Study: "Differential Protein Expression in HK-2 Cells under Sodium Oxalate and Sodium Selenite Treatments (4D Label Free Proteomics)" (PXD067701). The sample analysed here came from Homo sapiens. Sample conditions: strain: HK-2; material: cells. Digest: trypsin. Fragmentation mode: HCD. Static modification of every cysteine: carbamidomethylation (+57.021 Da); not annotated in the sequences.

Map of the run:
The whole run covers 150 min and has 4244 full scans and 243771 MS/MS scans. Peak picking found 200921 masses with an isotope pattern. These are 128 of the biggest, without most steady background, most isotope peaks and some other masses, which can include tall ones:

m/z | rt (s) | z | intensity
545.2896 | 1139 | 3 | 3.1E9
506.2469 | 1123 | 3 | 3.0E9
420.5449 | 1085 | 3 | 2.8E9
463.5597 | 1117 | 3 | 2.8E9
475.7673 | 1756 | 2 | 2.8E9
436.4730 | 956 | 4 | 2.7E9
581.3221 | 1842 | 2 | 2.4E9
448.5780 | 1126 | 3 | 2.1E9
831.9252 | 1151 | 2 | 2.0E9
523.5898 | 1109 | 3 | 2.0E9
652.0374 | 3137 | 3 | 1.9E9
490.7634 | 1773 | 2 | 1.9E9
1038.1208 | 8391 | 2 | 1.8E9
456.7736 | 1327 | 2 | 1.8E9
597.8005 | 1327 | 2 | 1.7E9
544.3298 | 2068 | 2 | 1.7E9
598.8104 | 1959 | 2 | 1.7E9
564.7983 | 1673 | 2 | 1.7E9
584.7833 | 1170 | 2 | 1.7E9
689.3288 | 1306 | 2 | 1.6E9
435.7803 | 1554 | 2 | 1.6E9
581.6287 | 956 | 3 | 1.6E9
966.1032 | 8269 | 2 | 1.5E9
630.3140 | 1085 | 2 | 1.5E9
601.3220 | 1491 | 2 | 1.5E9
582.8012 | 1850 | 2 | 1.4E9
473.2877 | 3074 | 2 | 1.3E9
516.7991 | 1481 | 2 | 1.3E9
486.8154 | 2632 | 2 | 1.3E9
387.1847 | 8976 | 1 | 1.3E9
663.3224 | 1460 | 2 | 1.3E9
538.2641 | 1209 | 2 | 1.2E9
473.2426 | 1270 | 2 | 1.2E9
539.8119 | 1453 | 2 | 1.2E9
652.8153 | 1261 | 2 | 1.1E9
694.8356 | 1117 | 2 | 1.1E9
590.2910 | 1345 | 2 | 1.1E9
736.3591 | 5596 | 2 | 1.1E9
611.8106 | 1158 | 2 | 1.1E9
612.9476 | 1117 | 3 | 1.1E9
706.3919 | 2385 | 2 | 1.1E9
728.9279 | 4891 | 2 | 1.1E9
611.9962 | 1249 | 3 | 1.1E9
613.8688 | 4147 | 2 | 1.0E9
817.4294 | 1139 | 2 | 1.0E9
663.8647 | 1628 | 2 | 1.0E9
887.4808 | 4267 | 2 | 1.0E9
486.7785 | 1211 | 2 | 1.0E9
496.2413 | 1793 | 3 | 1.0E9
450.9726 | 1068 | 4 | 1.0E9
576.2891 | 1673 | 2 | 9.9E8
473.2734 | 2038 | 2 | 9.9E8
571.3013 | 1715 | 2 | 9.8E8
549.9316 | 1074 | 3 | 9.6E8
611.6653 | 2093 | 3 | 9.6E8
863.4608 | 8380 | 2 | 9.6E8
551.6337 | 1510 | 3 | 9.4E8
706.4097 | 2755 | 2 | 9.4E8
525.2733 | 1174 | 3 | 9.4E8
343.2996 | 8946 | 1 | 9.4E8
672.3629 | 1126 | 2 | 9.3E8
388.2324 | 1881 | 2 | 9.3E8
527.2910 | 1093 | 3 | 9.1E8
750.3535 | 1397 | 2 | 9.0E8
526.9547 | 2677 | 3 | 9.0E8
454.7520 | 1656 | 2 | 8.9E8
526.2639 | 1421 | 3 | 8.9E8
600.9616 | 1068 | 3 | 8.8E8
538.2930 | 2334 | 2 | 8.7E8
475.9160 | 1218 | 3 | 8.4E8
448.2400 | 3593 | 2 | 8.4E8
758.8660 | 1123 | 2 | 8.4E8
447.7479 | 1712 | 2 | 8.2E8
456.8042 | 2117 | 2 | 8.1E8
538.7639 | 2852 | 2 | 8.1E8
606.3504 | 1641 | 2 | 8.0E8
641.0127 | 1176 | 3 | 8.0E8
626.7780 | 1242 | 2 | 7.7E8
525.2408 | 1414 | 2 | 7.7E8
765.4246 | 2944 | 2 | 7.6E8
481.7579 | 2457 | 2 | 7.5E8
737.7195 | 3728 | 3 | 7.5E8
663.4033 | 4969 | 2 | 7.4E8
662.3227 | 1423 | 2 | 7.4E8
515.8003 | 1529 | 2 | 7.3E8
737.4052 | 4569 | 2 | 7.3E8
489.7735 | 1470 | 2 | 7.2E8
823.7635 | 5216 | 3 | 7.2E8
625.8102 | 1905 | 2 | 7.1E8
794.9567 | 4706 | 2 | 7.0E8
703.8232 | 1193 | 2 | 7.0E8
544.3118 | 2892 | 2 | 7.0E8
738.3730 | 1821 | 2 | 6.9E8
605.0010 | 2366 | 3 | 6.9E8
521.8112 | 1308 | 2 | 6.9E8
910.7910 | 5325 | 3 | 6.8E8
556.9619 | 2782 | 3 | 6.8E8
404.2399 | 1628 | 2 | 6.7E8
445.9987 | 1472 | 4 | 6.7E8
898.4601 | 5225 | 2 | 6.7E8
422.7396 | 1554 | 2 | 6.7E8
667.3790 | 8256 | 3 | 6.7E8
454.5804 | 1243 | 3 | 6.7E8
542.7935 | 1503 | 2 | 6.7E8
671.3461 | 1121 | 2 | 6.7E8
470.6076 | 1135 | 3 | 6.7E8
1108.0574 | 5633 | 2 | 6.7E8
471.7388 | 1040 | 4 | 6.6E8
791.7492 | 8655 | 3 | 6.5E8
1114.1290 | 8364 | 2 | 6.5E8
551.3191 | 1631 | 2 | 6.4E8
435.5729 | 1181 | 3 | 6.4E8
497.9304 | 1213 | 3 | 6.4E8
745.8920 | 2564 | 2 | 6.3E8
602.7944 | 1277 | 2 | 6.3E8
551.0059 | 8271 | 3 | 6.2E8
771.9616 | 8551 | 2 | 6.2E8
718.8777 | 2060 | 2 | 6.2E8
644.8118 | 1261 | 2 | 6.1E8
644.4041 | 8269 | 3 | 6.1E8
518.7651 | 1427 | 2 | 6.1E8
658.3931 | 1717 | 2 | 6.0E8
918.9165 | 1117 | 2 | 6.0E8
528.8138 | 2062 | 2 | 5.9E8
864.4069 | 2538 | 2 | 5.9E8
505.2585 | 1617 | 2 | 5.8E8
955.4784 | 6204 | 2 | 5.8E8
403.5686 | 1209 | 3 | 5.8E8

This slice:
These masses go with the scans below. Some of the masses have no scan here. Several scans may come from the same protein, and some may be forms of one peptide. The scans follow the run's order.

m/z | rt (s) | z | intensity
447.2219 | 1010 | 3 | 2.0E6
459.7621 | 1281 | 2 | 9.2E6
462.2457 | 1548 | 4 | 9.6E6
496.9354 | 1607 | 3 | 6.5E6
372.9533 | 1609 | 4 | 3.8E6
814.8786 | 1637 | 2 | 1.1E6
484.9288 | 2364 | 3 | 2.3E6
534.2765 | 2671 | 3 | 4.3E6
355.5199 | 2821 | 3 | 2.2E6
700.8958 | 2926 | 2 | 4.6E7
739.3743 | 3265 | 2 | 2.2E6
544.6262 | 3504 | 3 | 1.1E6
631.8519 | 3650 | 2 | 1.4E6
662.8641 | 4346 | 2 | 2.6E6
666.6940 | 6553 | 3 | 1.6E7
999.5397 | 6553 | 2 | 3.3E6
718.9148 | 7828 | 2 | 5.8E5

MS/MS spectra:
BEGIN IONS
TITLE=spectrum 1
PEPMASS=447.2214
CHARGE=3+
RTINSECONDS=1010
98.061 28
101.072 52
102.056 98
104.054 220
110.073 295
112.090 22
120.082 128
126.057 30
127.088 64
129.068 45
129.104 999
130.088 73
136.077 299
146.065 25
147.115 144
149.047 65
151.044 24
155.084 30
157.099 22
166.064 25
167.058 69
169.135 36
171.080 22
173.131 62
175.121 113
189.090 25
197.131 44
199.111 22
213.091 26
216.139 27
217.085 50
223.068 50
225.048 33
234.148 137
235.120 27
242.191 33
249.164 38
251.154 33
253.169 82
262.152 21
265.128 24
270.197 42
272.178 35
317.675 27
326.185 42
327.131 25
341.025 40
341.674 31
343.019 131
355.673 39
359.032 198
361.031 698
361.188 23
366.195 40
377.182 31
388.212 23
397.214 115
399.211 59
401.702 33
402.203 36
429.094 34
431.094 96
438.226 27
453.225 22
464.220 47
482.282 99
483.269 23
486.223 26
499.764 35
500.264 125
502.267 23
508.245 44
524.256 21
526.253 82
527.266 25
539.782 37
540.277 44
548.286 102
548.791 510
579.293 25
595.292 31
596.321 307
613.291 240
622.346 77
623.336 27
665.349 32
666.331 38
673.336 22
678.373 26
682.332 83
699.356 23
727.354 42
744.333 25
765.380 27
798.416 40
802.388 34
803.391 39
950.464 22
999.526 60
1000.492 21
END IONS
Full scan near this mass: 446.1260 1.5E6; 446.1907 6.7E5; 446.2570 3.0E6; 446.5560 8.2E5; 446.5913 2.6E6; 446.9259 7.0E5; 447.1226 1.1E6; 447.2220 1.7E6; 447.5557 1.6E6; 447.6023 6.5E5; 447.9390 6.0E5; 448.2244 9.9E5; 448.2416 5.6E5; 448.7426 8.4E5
Ions assigned: y1 +K 147.115, y2 +S 234.148, y3 +Y 397.214, y3 2+ 199.111, y4 +E 526.253, y5 +S 613.291, y6 +M 744.333, b2 +IR 270.197, b4 +PD 482.282, b5 +N 596.321, b6 +M 727.354, y1-H2O 129.104, y1-NH3 130.088, y2-H2O 216.139, y4-H2O 508.245, b2-NH3 253.169, b2-NH3 2+ 127.088, b3-H2O 2+ 175.121, b5-NH3 579.293, b6-NH3 2+ 355.673, E immonium 102.056, M immonium 104.054, R-NH3 immonium 112.090, Y immonium 136.077
Candidates:
#1 IRPDNMSEYSK (99%)
From: Histone deacetylase 1 (HDAC1, Q13547) (or a close relative)

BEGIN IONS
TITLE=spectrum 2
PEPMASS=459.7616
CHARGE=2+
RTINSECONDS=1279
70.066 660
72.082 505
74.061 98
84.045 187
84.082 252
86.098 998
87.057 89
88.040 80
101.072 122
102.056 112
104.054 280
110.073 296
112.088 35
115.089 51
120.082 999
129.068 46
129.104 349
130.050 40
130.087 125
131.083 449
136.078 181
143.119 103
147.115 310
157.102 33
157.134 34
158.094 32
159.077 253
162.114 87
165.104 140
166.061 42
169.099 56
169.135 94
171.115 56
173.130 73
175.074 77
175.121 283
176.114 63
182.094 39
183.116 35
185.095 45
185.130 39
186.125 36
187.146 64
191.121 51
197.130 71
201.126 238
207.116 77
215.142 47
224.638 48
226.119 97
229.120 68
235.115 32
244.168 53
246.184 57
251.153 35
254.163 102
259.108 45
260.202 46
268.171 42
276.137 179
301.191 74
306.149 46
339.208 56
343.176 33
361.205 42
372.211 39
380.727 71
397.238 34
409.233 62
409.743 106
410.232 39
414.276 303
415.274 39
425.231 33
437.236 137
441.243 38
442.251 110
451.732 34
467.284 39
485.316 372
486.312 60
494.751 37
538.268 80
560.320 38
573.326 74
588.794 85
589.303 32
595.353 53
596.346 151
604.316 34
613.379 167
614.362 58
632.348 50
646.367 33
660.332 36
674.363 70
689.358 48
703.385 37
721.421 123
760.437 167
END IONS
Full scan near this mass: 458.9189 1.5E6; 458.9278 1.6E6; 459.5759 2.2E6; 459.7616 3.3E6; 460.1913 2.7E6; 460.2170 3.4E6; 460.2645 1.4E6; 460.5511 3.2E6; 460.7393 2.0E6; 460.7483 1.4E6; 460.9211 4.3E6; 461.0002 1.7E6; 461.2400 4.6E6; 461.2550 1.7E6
Ions assigned: y1 +K 147.115, y2 +V 246.184, y4 +PA 414.276, y5 +A 485.316, y6 +Q 613.379, y7 +F 760.437, y7 2+ 380.727, b2 +SA 159.077, b3 +F 306.149, y1-H2O 129.104, y1-NH3 130.087, y6-NH3 596.346, y7-NH3 2+ 372.211, a2 131.083, int(PAV) 268.171, int(APAV) 339.208, P immonium 70.066, V immonium 72.082, Q-NH3 immonium 84.045, K-NH3 immonium 84.082, Q immonium 101.072, F immonium 120.082
Candidates:
#1 SAFQAPAVK (99%)
From: Translocating chain-associated membrane protein 1 (TRAM1, Q15629)

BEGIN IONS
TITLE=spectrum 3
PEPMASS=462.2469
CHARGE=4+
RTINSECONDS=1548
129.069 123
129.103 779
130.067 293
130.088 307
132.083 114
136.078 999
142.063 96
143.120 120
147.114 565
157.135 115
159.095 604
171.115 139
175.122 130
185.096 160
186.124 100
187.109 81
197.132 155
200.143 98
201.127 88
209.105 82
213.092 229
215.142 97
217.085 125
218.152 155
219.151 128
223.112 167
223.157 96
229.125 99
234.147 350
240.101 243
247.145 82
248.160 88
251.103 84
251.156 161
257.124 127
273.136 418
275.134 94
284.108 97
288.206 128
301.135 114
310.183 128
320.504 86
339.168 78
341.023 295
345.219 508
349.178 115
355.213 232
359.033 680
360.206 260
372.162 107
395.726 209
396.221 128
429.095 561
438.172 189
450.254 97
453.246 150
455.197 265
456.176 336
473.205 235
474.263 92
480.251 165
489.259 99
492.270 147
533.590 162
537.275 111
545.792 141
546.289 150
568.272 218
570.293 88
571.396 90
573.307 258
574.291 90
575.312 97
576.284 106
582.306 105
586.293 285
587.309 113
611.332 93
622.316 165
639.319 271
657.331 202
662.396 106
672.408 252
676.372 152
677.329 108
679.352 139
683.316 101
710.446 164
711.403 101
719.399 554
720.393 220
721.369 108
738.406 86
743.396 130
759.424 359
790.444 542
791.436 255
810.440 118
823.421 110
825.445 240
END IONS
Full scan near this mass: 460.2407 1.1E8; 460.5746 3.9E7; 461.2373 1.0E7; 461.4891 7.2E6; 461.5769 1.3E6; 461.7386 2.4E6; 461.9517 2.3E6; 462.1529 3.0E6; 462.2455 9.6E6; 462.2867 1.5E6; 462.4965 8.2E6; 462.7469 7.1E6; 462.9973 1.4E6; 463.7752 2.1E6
Ions assigned: y1 +K 147.114, y2 +A 218.152, y3 +H 355.213, y4 +H 492.270, y7 +GGL 719.399, y7 2+ 360.206, y8 +A 790.444, y8 2+ 395.726, y10 2+ +NW 545.792, y16 3+ 573.307, b2 +QQ 257.124, b4 +TD 473.205, b5 +I 586.293, b6 +A 657.331, y1-H2O 129.103, y1-NH3 130.088, y2-H2O 200.143, y2-NH3 201.127, y4-H2O 474.263, y9-NH3 2+ 480.251, y10-NH3 2+ 537.275, y12-NH3 2+ 622.316, b2-NH3 240.101, b4-H2O 455.197, b4-NH3 456.176, b5-H2O 568.272, b6-H2O 639.319, W immonium 159.095, y10 2+ isotope 546.289
Candidates:
#1 QQTDIAVNWAGGLHHAK (99%)
From: Histone deacetylase 1 (HDAC1, Q13547)

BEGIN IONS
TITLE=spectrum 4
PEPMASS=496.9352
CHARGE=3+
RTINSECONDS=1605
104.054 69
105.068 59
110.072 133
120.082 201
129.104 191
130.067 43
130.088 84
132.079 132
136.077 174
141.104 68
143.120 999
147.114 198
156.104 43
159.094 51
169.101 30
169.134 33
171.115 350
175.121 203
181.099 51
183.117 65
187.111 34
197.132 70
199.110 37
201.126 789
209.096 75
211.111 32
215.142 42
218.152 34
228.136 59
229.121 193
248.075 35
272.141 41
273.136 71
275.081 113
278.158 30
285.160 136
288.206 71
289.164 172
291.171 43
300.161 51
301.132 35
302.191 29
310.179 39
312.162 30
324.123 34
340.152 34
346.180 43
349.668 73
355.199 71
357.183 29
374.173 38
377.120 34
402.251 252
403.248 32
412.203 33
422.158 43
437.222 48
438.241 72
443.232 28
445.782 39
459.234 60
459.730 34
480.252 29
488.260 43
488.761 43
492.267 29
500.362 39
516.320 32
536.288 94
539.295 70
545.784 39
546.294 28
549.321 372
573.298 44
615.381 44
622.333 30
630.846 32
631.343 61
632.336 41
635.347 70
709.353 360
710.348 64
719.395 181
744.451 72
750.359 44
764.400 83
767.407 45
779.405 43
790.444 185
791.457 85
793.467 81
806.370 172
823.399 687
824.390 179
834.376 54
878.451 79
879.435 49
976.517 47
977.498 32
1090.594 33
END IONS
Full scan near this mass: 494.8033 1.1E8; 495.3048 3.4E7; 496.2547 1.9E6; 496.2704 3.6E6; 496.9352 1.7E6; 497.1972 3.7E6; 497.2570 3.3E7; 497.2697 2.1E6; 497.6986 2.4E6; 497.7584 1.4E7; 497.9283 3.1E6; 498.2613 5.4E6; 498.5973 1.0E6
Against scan 3, the neutral mass is about 357.17 Da lighter. Shared peaks include scan 3's y1, y2, y4, y7, y8 and y10 2+. Moved by the same mass: scan 3's b5 to 229.121 (b2 here), b6 to 300.161 (b3 here).
Ions assigned: y1 +K 147.114, y2 +A 218.152, y4 +HH 492.267, y7 +GGL 719.395, y8 +A 790.444, y9 +W 976.517, y9 2+ 488.761, y10 2+ +N 545.784, y12 2+ +AV 630.846, b2 +DI 229.121, b3 +A 300.161, y1-H2O 129.104, y1-NH3 130.088, y9-NH3 2+ 480.252, y12-NH3 2+ 622.333, b2-H2O 211.111, a2 201.126, int(GGL) 228.136, int(AVN) 285.160, H immonium 110.072, W immonium 159.094
Candidates:
#1 DIAVNWAGGLHHAK (95%)
From: Histone deacetylase 1 (HDAC1, Q13547)

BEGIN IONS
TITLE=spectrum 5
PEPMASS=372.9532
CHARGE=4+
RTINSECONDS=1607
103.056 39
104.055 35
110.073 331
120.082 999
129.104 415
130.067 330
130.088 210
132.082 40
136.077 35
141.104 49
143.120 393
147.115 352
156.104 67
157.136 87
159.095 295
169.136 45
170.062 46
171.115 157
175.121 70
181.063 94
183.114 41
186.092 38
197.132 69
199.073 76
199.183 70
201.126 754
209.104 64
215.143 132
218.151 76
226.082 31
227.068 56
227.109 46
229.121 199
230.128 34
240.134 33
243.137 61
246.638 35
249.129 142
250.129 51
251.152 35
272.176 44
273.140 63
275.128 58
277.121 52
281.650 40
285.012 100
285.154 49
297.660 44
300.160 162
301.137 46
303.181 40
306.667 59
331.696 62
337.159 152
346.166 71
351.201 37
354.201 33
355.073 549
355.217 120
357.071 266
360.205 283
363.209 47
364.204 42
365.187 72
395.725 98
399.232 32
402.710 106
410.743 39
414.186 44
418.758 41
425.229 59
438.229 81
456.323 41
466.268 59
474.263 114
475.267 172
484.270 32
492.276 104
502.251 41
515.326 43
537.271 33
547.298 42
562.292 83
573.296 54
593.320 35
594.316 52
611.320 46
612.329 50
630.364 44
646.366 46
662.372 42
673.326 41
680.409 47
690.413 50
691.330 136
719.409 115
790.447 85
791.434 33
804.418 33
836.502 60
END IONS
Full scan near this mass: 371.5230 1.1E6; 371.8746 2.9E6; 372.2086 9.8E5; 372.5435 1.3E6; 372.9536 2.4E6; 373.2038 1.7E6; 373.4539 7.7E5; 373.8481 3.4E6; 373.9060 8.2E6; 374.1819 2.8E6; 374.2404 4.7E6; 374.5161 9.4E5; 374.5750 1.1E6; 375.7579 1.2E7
The same neutral mass as scan 4, in a different charge state and at about the same time. Recurring here: that scan's b2, b3, y1, y2, y4, y7 and y8.
Ions assigned: y1 +K 147.115, y2 +A 218.151, y3 +H 355.217, y4 +H 492.276, y4 2+ 246.638, y5 2+ +L 303.181, y6 +G 662.372, y6 2+ 331.696, y7 +G 719.409, y7 2+ 360.205, y8 +A 790.447, y8 2+ 395.725, b2 +DI 229.121, b3 +A 300.160, b4 +V 399.232, y1-H2O 129.104, y1-NH3 130.088, y4-H2O 474.263, y10-NH3 2+ 537.271, a2 201.126, int(HHA) 346.166, H immonium 110.073, W immonium 159.095
Candidates:
#1 DIAVNWAGGLHHAK (99%)
From: Histone deacetylase 1 (HDAC1, Q13547)

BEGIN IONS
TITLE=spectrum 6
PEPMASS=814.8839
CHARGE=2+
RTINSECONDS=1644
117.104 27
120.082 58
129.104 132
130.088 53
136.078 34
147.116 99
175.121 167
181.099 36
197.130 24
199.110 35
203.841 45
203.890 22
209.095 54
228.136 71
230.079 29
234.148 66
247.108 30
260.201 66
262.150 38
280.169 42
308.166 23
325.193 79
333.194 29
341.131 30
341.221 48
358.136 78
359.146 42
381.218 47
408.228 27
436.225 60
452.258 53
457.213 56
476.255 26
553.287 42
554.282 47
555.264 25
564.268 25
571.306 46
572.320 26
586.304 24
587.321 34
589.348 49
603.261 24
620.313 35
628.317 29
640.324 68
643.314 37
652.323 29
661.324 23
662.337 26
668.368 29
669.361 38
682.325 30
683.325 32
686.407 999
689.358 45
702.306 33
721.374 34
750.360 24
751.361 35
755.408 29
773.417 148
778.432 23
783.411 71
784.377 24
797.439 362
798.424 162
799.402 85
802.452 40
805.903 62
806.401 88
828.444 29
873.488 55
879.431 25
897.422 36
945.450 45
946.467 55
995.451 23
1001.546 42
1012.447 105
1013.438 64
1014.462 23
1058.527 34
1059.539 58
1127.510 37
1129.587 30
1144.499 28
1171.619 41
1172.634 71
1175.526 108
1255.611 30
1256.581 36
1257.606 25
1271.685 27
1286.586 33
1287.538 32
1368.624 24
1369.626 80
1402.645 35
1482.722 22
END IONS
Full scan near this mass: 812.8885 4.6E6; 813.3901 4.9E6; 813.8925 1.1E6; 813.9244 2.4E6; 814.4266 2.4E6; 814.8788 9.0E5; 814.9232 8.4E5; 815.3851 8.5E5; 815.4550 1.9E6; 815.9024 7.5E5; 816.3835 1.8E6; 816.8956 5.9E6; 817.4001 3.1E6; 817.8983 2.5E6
Ions assigned: y1 +K 147.116, y2 +S 234.148, y3 +F 381.218, y4 +A 452.258, y6 +GM 640.324, y8 +EQ 897.422, y9 +D 1012.447, y10 +Y 1175.526, y12 +VQ 1402.645, y13 2+ +P 750.360, y1-H2O 129.104, y1-NH3 130.088, y7-NH3 751.361, y8-H2O 879.431, b2-H2O 209.095, b3-H2O 308.166, b4-H2O 436.225, a2 199.110, F immonium 120.082, Y immonium 136.078
Candidates:
#1 EPVQYDEQGMAFSK (90%)
From: Small ribosomal subunit protein uS9m (MRPS9, P82933)

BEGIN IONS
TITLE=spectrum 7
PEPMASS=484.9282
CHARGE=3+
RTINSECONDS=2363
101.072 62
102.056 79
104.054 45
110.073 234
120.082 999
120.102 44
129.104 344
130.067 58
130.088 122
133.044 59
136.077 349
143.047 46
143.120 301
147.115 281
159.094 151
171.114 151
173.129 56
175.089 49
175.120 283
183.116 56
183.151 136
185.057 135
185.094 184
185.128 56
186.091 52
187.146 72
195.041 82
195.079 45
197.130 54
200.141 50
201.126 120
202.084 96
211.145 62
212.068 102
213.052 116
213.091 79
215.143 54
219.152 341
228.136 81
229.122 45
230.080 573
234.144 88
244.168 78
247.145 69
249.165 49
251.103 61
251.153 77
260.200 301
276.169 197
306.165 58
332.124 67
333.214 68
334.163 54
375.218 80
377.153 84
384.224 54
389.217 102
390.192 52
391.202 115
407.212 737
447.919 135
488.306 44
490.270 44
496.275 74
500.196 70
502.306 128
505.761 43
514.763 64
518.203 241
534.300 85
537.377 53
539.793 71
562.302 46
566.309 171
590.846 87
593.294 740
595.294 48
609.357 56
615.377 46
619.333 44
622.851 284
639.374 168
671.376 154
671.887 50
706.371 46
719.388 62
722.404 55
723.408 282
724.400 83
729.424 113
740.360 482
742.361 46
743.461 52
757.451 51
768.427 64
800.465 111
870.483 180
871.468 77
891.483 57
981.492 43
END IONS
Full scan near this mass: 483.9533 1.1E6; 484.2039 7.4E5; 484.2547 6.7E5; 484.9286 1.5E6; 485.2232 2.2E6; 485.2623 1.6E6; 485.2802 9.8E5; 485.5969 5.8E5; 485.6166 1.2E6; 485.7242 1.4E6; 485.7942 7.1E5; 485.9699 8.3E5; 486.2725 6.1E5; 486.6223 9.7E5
Ions assigned: y1 +K 147.115, y2 +I 260.200, y3 +D 375.218, y4 +L 488.306, y6 +CA 719.388, y8 +TA 891.483, y9 2+ +H 514.763, b2 +DP 213.091, b5 +VLH 562.302, y1-H2O 129.104, y1-NH3 130.088, y9-H2O 2+ 505.761, b2-H2O 195.079, a2 185.094, H immonium 110.073, C(cam) immonium 133.044
Candidates:
#1 DPVLHTACALDIK (90%)
From: Golgi apparatus protein 1 (GLG1, Q92896)

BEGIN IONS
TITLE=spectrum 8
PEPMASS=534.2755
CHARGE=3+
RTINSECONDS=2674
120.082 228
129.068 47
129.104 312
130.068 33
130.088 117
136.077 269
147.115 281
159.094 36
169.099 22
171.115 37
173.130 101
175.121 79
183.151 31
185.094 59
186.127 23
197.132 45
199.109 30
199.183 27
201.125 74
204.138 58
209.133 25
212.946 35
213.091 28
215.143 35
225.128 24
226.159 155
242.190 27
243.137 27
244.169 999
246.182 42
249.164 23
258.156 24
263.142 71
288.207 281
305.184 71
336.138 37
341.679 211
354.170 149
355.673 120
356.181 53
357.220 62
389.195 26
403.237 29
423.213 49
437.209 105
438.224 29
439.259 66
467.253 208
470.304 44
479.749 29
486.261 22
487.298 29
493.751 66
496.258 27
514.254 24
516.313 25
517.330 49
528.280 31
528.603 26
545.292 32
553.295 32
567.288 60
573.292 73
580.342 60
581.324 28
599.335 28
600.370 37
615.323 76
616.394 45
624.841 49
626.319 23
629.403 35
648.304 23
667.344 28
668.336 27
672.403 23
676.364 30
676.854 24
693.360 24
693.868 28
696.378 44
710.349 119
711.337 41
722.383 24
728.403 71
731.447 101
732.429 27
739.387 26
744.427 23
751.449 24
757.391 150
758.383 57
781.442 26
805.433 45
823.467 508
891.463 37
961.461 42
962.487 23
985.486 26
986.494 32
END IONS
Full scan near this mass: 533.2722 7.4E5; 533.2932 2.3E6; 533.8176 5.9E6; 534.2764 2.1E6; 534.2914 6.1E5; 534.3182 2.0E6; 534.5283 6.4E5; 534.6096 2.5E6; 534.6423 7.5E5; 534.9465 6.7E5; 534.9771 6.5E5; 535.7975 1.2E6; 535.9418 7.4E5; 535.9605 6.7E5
Ions assigned: y1 +K 147.115, y2 +G 204.138, y3 +T 305.184, y5 +FY 615.323, y6 +L 728.403, y7 +Y 891.463, b5 573.292, b6 +H 710.349, b6 2+ 355.673, b7 2+ +Y 437.209, b8 +L 986.494, b8 2+ 493.751, b9 2+ +F 567.288, y1-H2O 129.104, y1-NH3 130.088, y2-H2O 186.127, a5 545.292, parent-H2O 3+ 528.280, parent-NH3 3+ 528.603, F immonium 120.082, Y immonium 136.077
Candidates:
#1 DGRPFHYLFYTGK (99%)
From: Small ribosomal subunit protein uS9m (MRPS9, P82933)

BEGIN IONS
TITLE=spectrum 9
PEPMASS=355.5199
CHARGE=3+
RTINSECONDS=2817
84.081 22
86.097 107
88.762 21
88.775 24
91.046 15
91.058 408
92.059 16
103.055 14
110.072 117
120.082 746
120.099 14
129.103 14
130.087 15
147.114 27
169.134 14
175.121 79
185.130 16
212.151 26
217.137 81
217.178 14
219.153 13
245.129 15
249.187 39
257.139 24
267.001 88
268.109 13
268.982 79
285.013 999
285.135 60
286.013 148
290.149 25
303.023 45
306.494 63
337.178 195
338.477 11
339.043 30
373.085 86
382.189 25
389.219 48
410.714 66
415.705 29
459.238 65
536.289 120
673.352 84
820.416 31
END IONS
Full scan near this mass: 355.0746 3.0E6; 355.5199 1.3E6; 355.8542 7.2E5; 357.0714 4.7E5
Ions assigned: y1 +R 175.121, y2 +D 290.149, y3 +V 389.219, y4 +F 536.289, y5 +H 673.352, y5 2+ 337.178, y6 +F 820.416, y6 2+ 410.714, y7 2+ +P 459.238, y7 3+ 306.494, b2 +FP 245.129, a2 217.137, int(PFH) 382.189, H immonium 110.072, F immonium 120.082
Candidates:
#1 FPFHFVDR (99%)
From: Small ribosomal subunit protein uS9m (MRPS9, P82933)

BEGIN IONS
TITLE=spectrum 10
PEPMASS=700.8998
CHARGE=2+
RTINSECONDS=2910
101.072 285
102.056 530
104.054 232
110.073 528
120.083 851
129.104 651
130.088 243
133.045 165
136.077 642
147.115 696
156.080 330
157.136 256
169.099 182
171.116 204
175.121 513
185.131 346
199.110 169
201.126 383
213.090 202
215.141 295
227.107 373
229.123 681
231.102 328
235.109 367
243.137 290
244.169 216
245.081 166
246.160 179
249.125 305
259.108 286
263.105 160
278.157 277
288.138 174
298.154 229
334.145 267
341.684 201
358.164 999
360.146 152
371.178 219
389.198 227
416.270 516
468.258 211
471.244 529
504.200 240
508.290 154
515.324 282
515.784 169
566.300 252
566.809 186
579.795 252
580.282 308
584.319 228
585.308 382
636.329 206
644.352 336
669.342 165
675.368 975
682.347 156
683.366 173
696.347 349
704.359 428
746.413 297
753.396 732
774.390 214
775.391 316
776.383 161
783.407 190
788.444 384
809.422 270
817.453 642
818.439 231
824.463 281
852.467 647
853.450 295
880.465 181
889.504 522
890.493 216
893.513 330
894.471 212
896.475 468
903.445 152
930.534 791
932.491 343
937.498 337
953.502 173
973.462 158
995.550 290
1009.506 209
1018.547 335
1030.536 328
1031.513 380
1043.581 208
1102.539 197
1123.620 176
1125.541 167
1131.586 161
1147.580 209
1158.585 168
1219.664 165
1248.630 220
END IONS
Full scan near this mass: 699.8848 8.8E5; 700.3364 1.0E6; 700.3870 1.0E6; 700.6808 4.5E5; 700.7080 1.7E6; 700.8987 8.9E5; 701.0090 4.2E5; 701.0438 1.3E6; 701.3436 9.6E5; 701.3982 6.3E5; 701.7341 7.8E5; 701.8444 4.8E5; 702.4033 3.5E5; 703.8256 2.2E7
Ions assigned: y1 +K 147.115, y2 +M 278.157, y6 746.413, y8 +HF 1030.536, y8 2+ 515.784, y9 +T 1131.586, y9 2+ 566.300, y11 2+ +GV 644.352, b2 +IG 171.116, b5 +VTH 508.290, b7 +FQ 783.407, b9 +LV 995.550, b10 +Q 1123.620, y1-NH3 130.088, Q immonium 101.072, M immonium 104.054, H immonium 110.073, F immonium 120.083
Candidates:
#1 IGVTHFQLVQMK (90%)
From: Golgi apparatus protein 1 (GLG1, Q92896)

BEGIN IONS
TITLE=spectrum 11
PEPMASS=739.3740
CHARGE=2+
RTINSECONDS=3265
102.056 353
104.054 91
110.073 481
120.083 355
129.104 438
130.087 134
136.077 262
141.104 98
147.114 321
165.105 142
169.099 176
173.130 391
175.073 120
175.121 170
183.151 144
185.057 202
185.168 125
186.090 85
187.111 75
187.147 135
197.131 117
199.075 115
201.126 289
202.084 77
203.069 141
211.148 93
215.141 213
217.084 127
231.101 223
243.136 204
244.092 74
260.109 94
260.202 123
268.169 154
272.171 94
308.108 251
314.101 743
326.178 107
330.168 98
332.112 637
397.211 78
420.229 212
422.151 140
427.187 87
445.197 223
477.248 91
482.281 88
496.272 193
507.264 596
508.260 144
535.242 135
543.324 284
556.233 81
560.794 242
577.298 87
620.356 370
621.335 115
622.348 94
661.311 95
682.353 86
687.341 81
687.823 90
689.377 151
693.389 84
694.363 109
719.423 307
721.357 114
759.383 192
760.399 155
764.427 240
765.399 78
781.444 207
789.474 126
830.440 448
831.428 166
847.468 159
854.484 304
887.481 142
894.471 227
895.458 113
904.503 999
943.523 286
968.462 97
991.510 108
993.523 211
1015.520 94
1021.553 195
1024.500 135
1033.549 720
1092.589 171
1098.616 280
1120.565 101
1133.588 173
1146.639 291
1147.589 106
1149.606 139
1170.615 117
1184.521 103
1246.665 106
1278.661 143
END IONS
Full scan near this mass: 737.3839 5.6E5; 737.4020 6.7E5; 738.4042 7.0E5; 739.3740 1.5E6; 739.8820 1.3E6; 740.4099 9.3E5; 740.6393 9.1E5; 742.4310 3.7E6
Ions assigned: y1 +K 147.114, y2 +L 260.202, y3 +C 420.229, y4 +S 507.264, y5 +I 620.356, y6 +V 719.423, y7 +Q 847.468, y8 +G 904.503, y9 +E 1033.549, y10 +L 1146.639, b2 +DS 203.069, b3 +E 332.112, b4 +L 445.197, y1-H2O 129.104, y1-NH3 130.087, y7-NH3 830.440, y8-NH3 887.481, y9-H2O 1015.520, y9-H2O 2+ 508.260, b2-H2O 185.057, b3-H2O 314.101, b4-H2O 427.187, b5-H2O 556.233, a2 175.073, int(SEL) 330.168, E immonium 102.056
Candidates:
#1 DSELEGQVISCLK (99%)
From: Golgi apparatus protein 1 (GLG1, Q92896)

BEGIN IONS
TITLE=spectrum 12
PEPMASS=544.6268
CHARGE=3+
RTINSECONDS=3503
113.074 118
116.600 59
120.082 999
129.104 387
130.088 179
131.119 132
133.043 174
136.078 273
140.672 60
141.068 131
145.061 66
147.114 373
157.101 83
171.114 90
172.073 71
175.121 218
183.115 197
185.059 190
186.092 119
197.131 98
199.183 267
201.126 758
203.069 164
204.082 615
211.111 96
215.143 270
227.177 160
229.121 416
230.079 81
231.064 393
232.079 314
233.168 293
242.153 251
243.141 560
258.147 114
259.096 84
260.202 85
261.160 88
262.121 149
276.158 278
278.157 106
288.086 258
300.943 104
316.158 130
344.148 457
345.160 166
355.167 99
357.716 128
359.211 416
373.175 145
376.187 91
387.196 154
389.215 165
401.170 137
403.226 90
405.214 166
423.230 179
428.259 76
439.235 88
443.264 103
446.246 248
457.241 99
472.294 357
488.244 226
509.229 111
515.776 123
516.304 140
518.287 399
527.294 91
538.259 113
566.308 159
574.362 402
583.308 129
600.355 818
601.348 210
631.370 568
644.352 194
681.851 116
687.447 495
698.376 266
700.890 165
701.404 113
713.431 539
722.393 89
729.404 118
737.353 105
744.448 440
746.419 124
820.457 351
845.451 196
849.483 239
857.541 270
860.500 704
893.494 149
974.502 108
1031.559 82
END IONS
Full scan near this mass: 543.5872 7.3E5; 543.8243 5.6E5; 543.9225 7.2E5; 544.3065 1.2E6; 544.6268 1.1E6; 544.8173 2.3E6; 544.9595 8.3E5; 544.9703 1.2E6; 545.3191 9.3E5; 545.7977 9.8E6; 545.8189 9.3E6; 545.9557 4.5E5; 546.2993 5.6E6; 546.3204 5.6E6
Compared with scan 10, this peptide measures about 231.07 Da heavier. Recurring here: scan 10's y1, y2, y6, y8 2+, y9 2+ and y11 2+.
Ions assigned: y1 +K 147.114, y2 +M 278.157, y6 746.419, y7 +F 893.494, y8 2+ +H 515.776, y9 2+ +T 566.308, y11 2+ +GV 644.352, y12 2+ +I 700.890, b2 +CA 232.079, b3 +I 345.160, y1-H2O 129.104, y1-NH3 130.088, y4-NH3 488.244, y5-NH3 601.348, y6-NH3 729.404, a1 133.043, a2 204.082, int(AIG) 242.153, int(GVT) 258.147, F immonium 120.082
Candidates:
#1 CAIGVTHFQLVQMK (99%)
From: Golgi apparatus protein 1 (GLG1, Q92896)

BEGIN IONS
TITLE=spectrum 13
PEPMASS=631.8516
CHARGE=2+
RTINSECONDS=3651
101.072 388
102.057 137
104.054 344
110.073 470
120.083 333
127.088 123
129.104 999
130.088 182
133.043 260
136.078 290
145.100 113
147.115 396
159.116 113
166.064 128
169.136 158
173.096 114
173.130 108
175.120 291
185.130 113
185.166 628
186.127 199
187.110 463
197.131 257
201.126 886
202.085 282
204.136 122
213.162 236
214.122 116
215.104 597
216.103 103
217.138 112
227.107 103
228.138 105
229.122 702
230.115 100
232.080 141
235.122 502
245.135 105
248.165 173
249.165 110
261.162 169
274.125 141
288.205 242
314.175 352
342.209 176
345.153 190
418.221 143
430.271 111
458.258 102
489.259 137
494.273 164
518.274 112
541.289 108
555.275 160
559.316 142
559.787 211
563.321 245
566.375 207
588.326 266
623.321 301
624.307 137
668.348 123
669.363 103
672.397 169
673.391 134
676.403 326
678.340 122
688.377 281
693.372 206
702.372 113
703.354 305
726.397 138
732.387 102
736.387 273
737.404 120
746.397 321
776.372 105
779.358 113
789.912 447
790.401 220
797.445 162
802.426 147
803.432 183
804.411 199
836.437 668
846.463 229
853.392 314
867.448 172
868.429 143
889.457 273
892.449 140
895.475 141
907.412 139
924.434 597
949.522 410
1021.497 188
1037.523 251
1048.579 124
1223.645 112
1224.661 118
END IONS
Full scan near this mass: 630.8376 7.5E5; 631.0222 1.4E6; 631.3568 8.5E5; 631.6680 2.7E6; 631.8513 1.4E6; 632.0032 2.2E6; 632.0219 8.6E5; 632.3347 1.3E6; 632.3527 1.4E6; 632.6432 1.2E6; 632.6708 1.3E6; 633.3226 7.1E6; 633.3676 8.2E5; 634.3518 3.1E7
Ions assigned: y1 +R 175.120, y5 563.321, y6 +L 676.403, y7 +C 836.437, y8 +I 949.522, y9 +V 1048.579, b2 +DV 215.104, b3 +V 314.175, a2 187.110, C(cam) immonium 133.043
Candidates:
#1 DVVICLSTTVR (99%)
From: Golgi apparatus protein 1 (GLG1, Q92896)

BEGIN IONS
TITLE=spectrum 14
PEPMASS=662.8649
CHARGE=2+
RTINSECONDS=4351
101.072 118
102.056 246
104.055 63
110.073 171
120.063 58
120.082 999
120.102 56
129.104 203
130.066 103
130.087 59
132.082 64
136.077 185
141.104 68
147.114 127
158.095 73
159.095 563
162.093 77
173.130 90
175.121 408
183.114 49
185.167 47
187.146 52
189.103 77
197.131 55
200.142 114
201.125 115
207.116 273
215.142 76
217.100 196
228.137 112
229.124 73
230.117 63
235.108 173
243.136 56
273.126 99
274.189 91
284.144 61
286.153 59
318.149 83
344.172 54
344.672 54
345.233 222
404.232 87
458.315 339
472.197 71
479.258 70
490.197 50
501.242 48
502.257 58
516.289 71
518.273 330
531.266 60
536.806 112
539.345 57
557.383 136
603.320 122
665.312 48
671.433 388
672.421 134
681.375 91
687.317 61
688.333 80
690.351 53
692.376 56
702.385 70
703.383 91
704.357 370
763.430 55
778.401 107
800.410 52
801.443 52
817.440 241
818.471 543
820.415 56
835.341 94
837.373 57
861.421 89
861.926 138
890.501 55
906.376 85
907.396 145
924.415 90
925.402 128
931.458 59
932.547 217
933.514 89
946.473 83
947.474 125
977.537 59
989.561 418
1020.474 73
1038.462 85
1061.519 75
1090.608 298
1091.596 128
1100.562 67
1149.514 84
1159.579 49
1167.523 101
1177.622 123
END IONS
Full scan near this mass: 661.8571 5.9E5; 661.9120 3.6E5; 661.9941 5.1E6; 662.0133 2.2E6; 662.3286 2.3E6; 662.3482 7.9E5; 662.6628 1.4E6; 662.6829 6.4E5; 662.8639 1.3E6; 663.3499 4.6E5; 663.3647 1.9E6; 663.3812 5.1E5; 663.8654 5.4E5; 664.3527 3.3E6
Ions assigned: y1 +R 175.121, y2 +V 274.189, y3 +A 345.233, y4 +L 458.315, y5 +V 557.383, y6 +N 671.433, y8 +NF 932.547, y9 +G 989.561, y10 +T 1090.608, y11 +S 1177.622, b2 +FS 235.108, y1-NH3 158.095, y10-H2O 2+ 536.806, b2-H2O 217.100, b3-H2O 318.149, b5-NH3 490.197, a2 207.116, F immonium 120.082
Candidates:
#1 FSTGNFNVLAVR (99%)
From: Translocating chain-associated membrane protein 1 (TRAM1, Q15629)

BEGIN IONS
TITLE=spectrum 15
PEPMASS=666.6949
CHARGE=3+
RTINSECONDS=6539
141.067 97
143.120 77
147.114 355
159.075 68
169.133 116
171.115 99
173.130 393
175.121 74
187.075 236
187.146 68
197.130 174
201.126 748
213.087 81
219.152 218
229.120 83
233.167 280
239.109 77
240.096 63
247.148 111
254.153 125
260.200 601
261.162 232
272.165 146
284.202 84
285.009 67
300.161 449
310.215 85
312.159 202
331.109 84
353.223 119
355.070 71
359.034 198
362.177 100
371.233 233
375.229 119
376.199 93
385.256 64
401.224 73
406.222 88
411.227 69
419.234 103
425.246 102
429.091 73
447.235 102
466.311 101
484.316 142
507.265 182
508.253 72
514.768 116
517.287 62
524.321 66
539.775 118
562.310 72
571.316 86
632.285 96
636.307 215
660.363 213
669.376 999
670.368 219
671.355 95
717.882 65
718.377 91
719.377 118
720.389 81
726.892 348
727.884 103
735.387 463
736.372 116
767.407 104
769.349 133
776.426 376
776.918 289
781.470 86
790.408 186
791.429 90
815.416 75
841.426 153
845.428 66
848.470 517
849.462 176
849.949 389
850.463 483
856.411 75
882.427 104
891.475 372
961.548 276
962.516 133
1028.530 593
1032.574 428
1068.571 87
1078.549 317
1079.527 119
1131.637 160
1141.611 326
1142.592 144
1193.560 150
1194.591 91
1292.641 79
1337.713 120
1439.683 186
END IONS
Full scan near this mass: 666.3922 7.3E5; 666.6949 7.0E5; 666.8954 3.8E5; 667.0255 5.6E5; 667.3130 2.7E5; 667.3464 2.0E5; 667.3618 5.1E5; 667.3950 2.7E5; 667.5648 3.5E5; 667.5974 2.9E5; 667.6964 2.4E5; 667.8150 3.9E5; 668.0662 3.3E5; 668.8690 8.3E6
Against scan 7, this peptide measures about 545.30 Da heavier. Recurring here: that scan's y1, y2, y3, y6, y8 and y9 2+.
Ions assigned: y1 +K 147.114, y2 +I 260.200, y3 +D 375.229, y6 +CAL 719.377, y7 +A 790.408, y8 +T 891.475, y9 +H 1028.530, y9 2+ 514.768, y10 +L 1141.611, y10 2+ 571.316, y12 +PV 1337.713, y12 2+ 669.376, y13 2+ +D 726.892, y14 2+ +V 776.426, y15 2+ +F 849.949, b2 +AD 187.075, b3 +I 300.161, b4 +F 447.235, b13 1439.683, y10-H2O 2+ 562.310, y12-H2O 2+ 660.363, y13-H2O 2+ 717.882, y13-NH3 2+ 718.377, y14-H2O 2+ 767.407, y15-NH3 2+ 841.426, a2 159.075, a3 272.165, a4 419.234, int(PVL) 310.215, int(VDP) 312.159, int(FVD) 362.177, int(VDPV) 411.227, int(DPVL) 425.246
Candidates:
#1 ADIFVDPVLHTACALDIK (99%)
From: Golgi apparatus protein 1 (GLG1, Q92896)
Probably co-isolated: SLVALLVETQMK/2 at m/z 666.39, with b2 201.126, b4 371.233, b5 484.316, y4 507.265, y5 636.307, y8 961.548

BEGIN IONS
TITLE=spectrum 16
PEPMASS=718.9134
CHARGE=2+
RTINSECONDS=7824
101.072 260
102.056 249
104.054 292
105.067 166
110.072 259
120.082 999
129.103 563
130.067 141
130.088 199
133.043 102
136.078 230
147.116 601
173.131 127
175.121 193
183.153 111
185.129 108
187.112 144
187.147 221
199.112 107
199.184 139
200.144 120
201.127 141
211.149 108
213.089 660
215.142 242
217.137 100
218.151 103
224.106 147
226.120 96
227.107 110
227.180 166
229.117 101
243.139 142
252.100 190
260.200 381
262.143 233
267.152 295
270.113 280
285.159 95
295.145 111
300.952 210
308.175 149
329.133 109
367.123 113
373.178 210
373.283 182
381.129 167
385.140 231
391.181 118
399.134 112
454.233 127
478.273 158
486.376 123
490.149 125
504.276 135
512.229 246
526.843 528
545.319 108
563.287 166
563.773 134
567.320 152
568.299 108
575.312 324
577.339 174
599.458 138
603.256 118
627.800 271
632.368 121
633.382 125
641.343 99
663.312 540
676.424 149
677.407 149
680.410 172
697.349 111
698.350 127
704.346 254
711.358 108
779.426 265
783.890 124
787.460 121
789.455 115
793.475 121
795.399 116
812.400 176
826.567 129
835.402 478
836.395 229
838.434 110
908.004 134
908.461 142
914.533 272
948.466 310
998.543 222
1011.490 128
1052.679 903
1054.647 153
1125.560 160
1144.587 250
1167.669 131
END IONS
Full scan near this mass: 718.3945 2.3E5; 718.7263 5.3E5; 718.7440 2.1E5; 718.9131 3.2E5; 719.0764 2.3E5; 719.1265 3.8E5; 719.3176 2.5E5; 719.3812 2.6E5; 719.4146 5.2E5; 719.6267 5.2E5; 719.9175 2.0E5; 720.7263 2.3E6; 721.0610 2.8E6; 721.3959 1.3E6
Ions assigned: y1 +K 147.116, y2 +L 260.200, y3 +I 373.283, y4 +L 486.376, y5 +I 599.458, y7 +NI 826.567, y9 +PE 1052.679, y9 2+ 526.843, b3 +DGP 270.113, b4 +D 385.140, y1-H2O 129.103, y1-NH3 130.088, b3-H2O 252.100, b4-H2O 367.123, E immonium 102.056
Candidates:
#1 DGPDPENIILILK (98%)
From: DnaJ homolog subfamily C member 13 (DNAJC13, O75165)

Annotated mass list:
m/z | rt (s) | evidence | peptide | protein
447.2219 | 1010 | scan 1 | IRPDNMSEYSK | HDAC1 (or a close relative)
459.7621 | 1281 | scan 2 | SAFQAPAVK | TRAM1
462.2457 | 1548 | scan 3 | QQTDIAVNWAGGLHHAK | HDAC1
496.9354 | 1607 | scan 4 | DIAVNWAGGLHHAK | HDAC1
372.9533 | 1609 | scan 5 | DIAVNWAGGLHHAK | HDAC1
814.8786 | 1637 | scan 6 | EPVQYDEQGMAFSK | MRPS9
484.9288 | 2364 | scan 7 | DPVLHTACALDIK | GLG1
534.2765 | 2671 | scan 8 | DGRPFHYLFYTGK | MRPS9
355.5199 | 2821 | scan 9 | FPFHFVDR | MRPS9
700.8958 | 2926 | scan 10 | IGVTHFQLVQMK | GLG1
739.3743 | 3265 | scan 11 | DSELEGQVISCLK | GLG1
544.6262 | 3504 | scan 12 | CAIGVTHFQLVQMK | GLG1
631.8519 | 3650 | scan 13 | DVVICLSTTVR | GLG1
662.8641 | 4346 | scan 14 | FSTGNFNVLAVR | TRAM1
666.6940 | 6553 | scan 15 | ADIFVDPVLHTACALDIK | GLG1
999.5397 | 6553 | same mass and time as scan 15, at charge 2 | ADIFVDPVLHTACALDIK | GLG1
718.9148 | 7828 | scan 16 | DGPDPENIILILK | DNAJC13

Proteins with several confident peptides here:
- Scans 1, 3, 4 and 5: 3 peptides of Histone deacetylase 1 (HDAC1, Q13547). These scans cover residues 79-89 and 127-143 of its 482 residues. 1 of the peptides could also come from a close relative.
- Scans 2 and 14: 2 peptides of Translocating chain-associated membrane protein 1 (TRAM1, Q15629). These scans cover residues 286-297 and 327-335 of its 374 residues.
- Scans 6, 8 and 9: 3 peptides of Small ribosomal subunit protein uS9m (MRPS9, P82933). These scans cover residues 143-155, 258-271 and 315-322 of its 396 residues.
- Scans 7, 10, 11, 12, 13 and 15: 6 peptides of Golgi apparatus protein 1 (GLG1, Q92896). These scans cover residues 734-747, 775-785, 960-972 and 1059-1076 of its 1179 residues.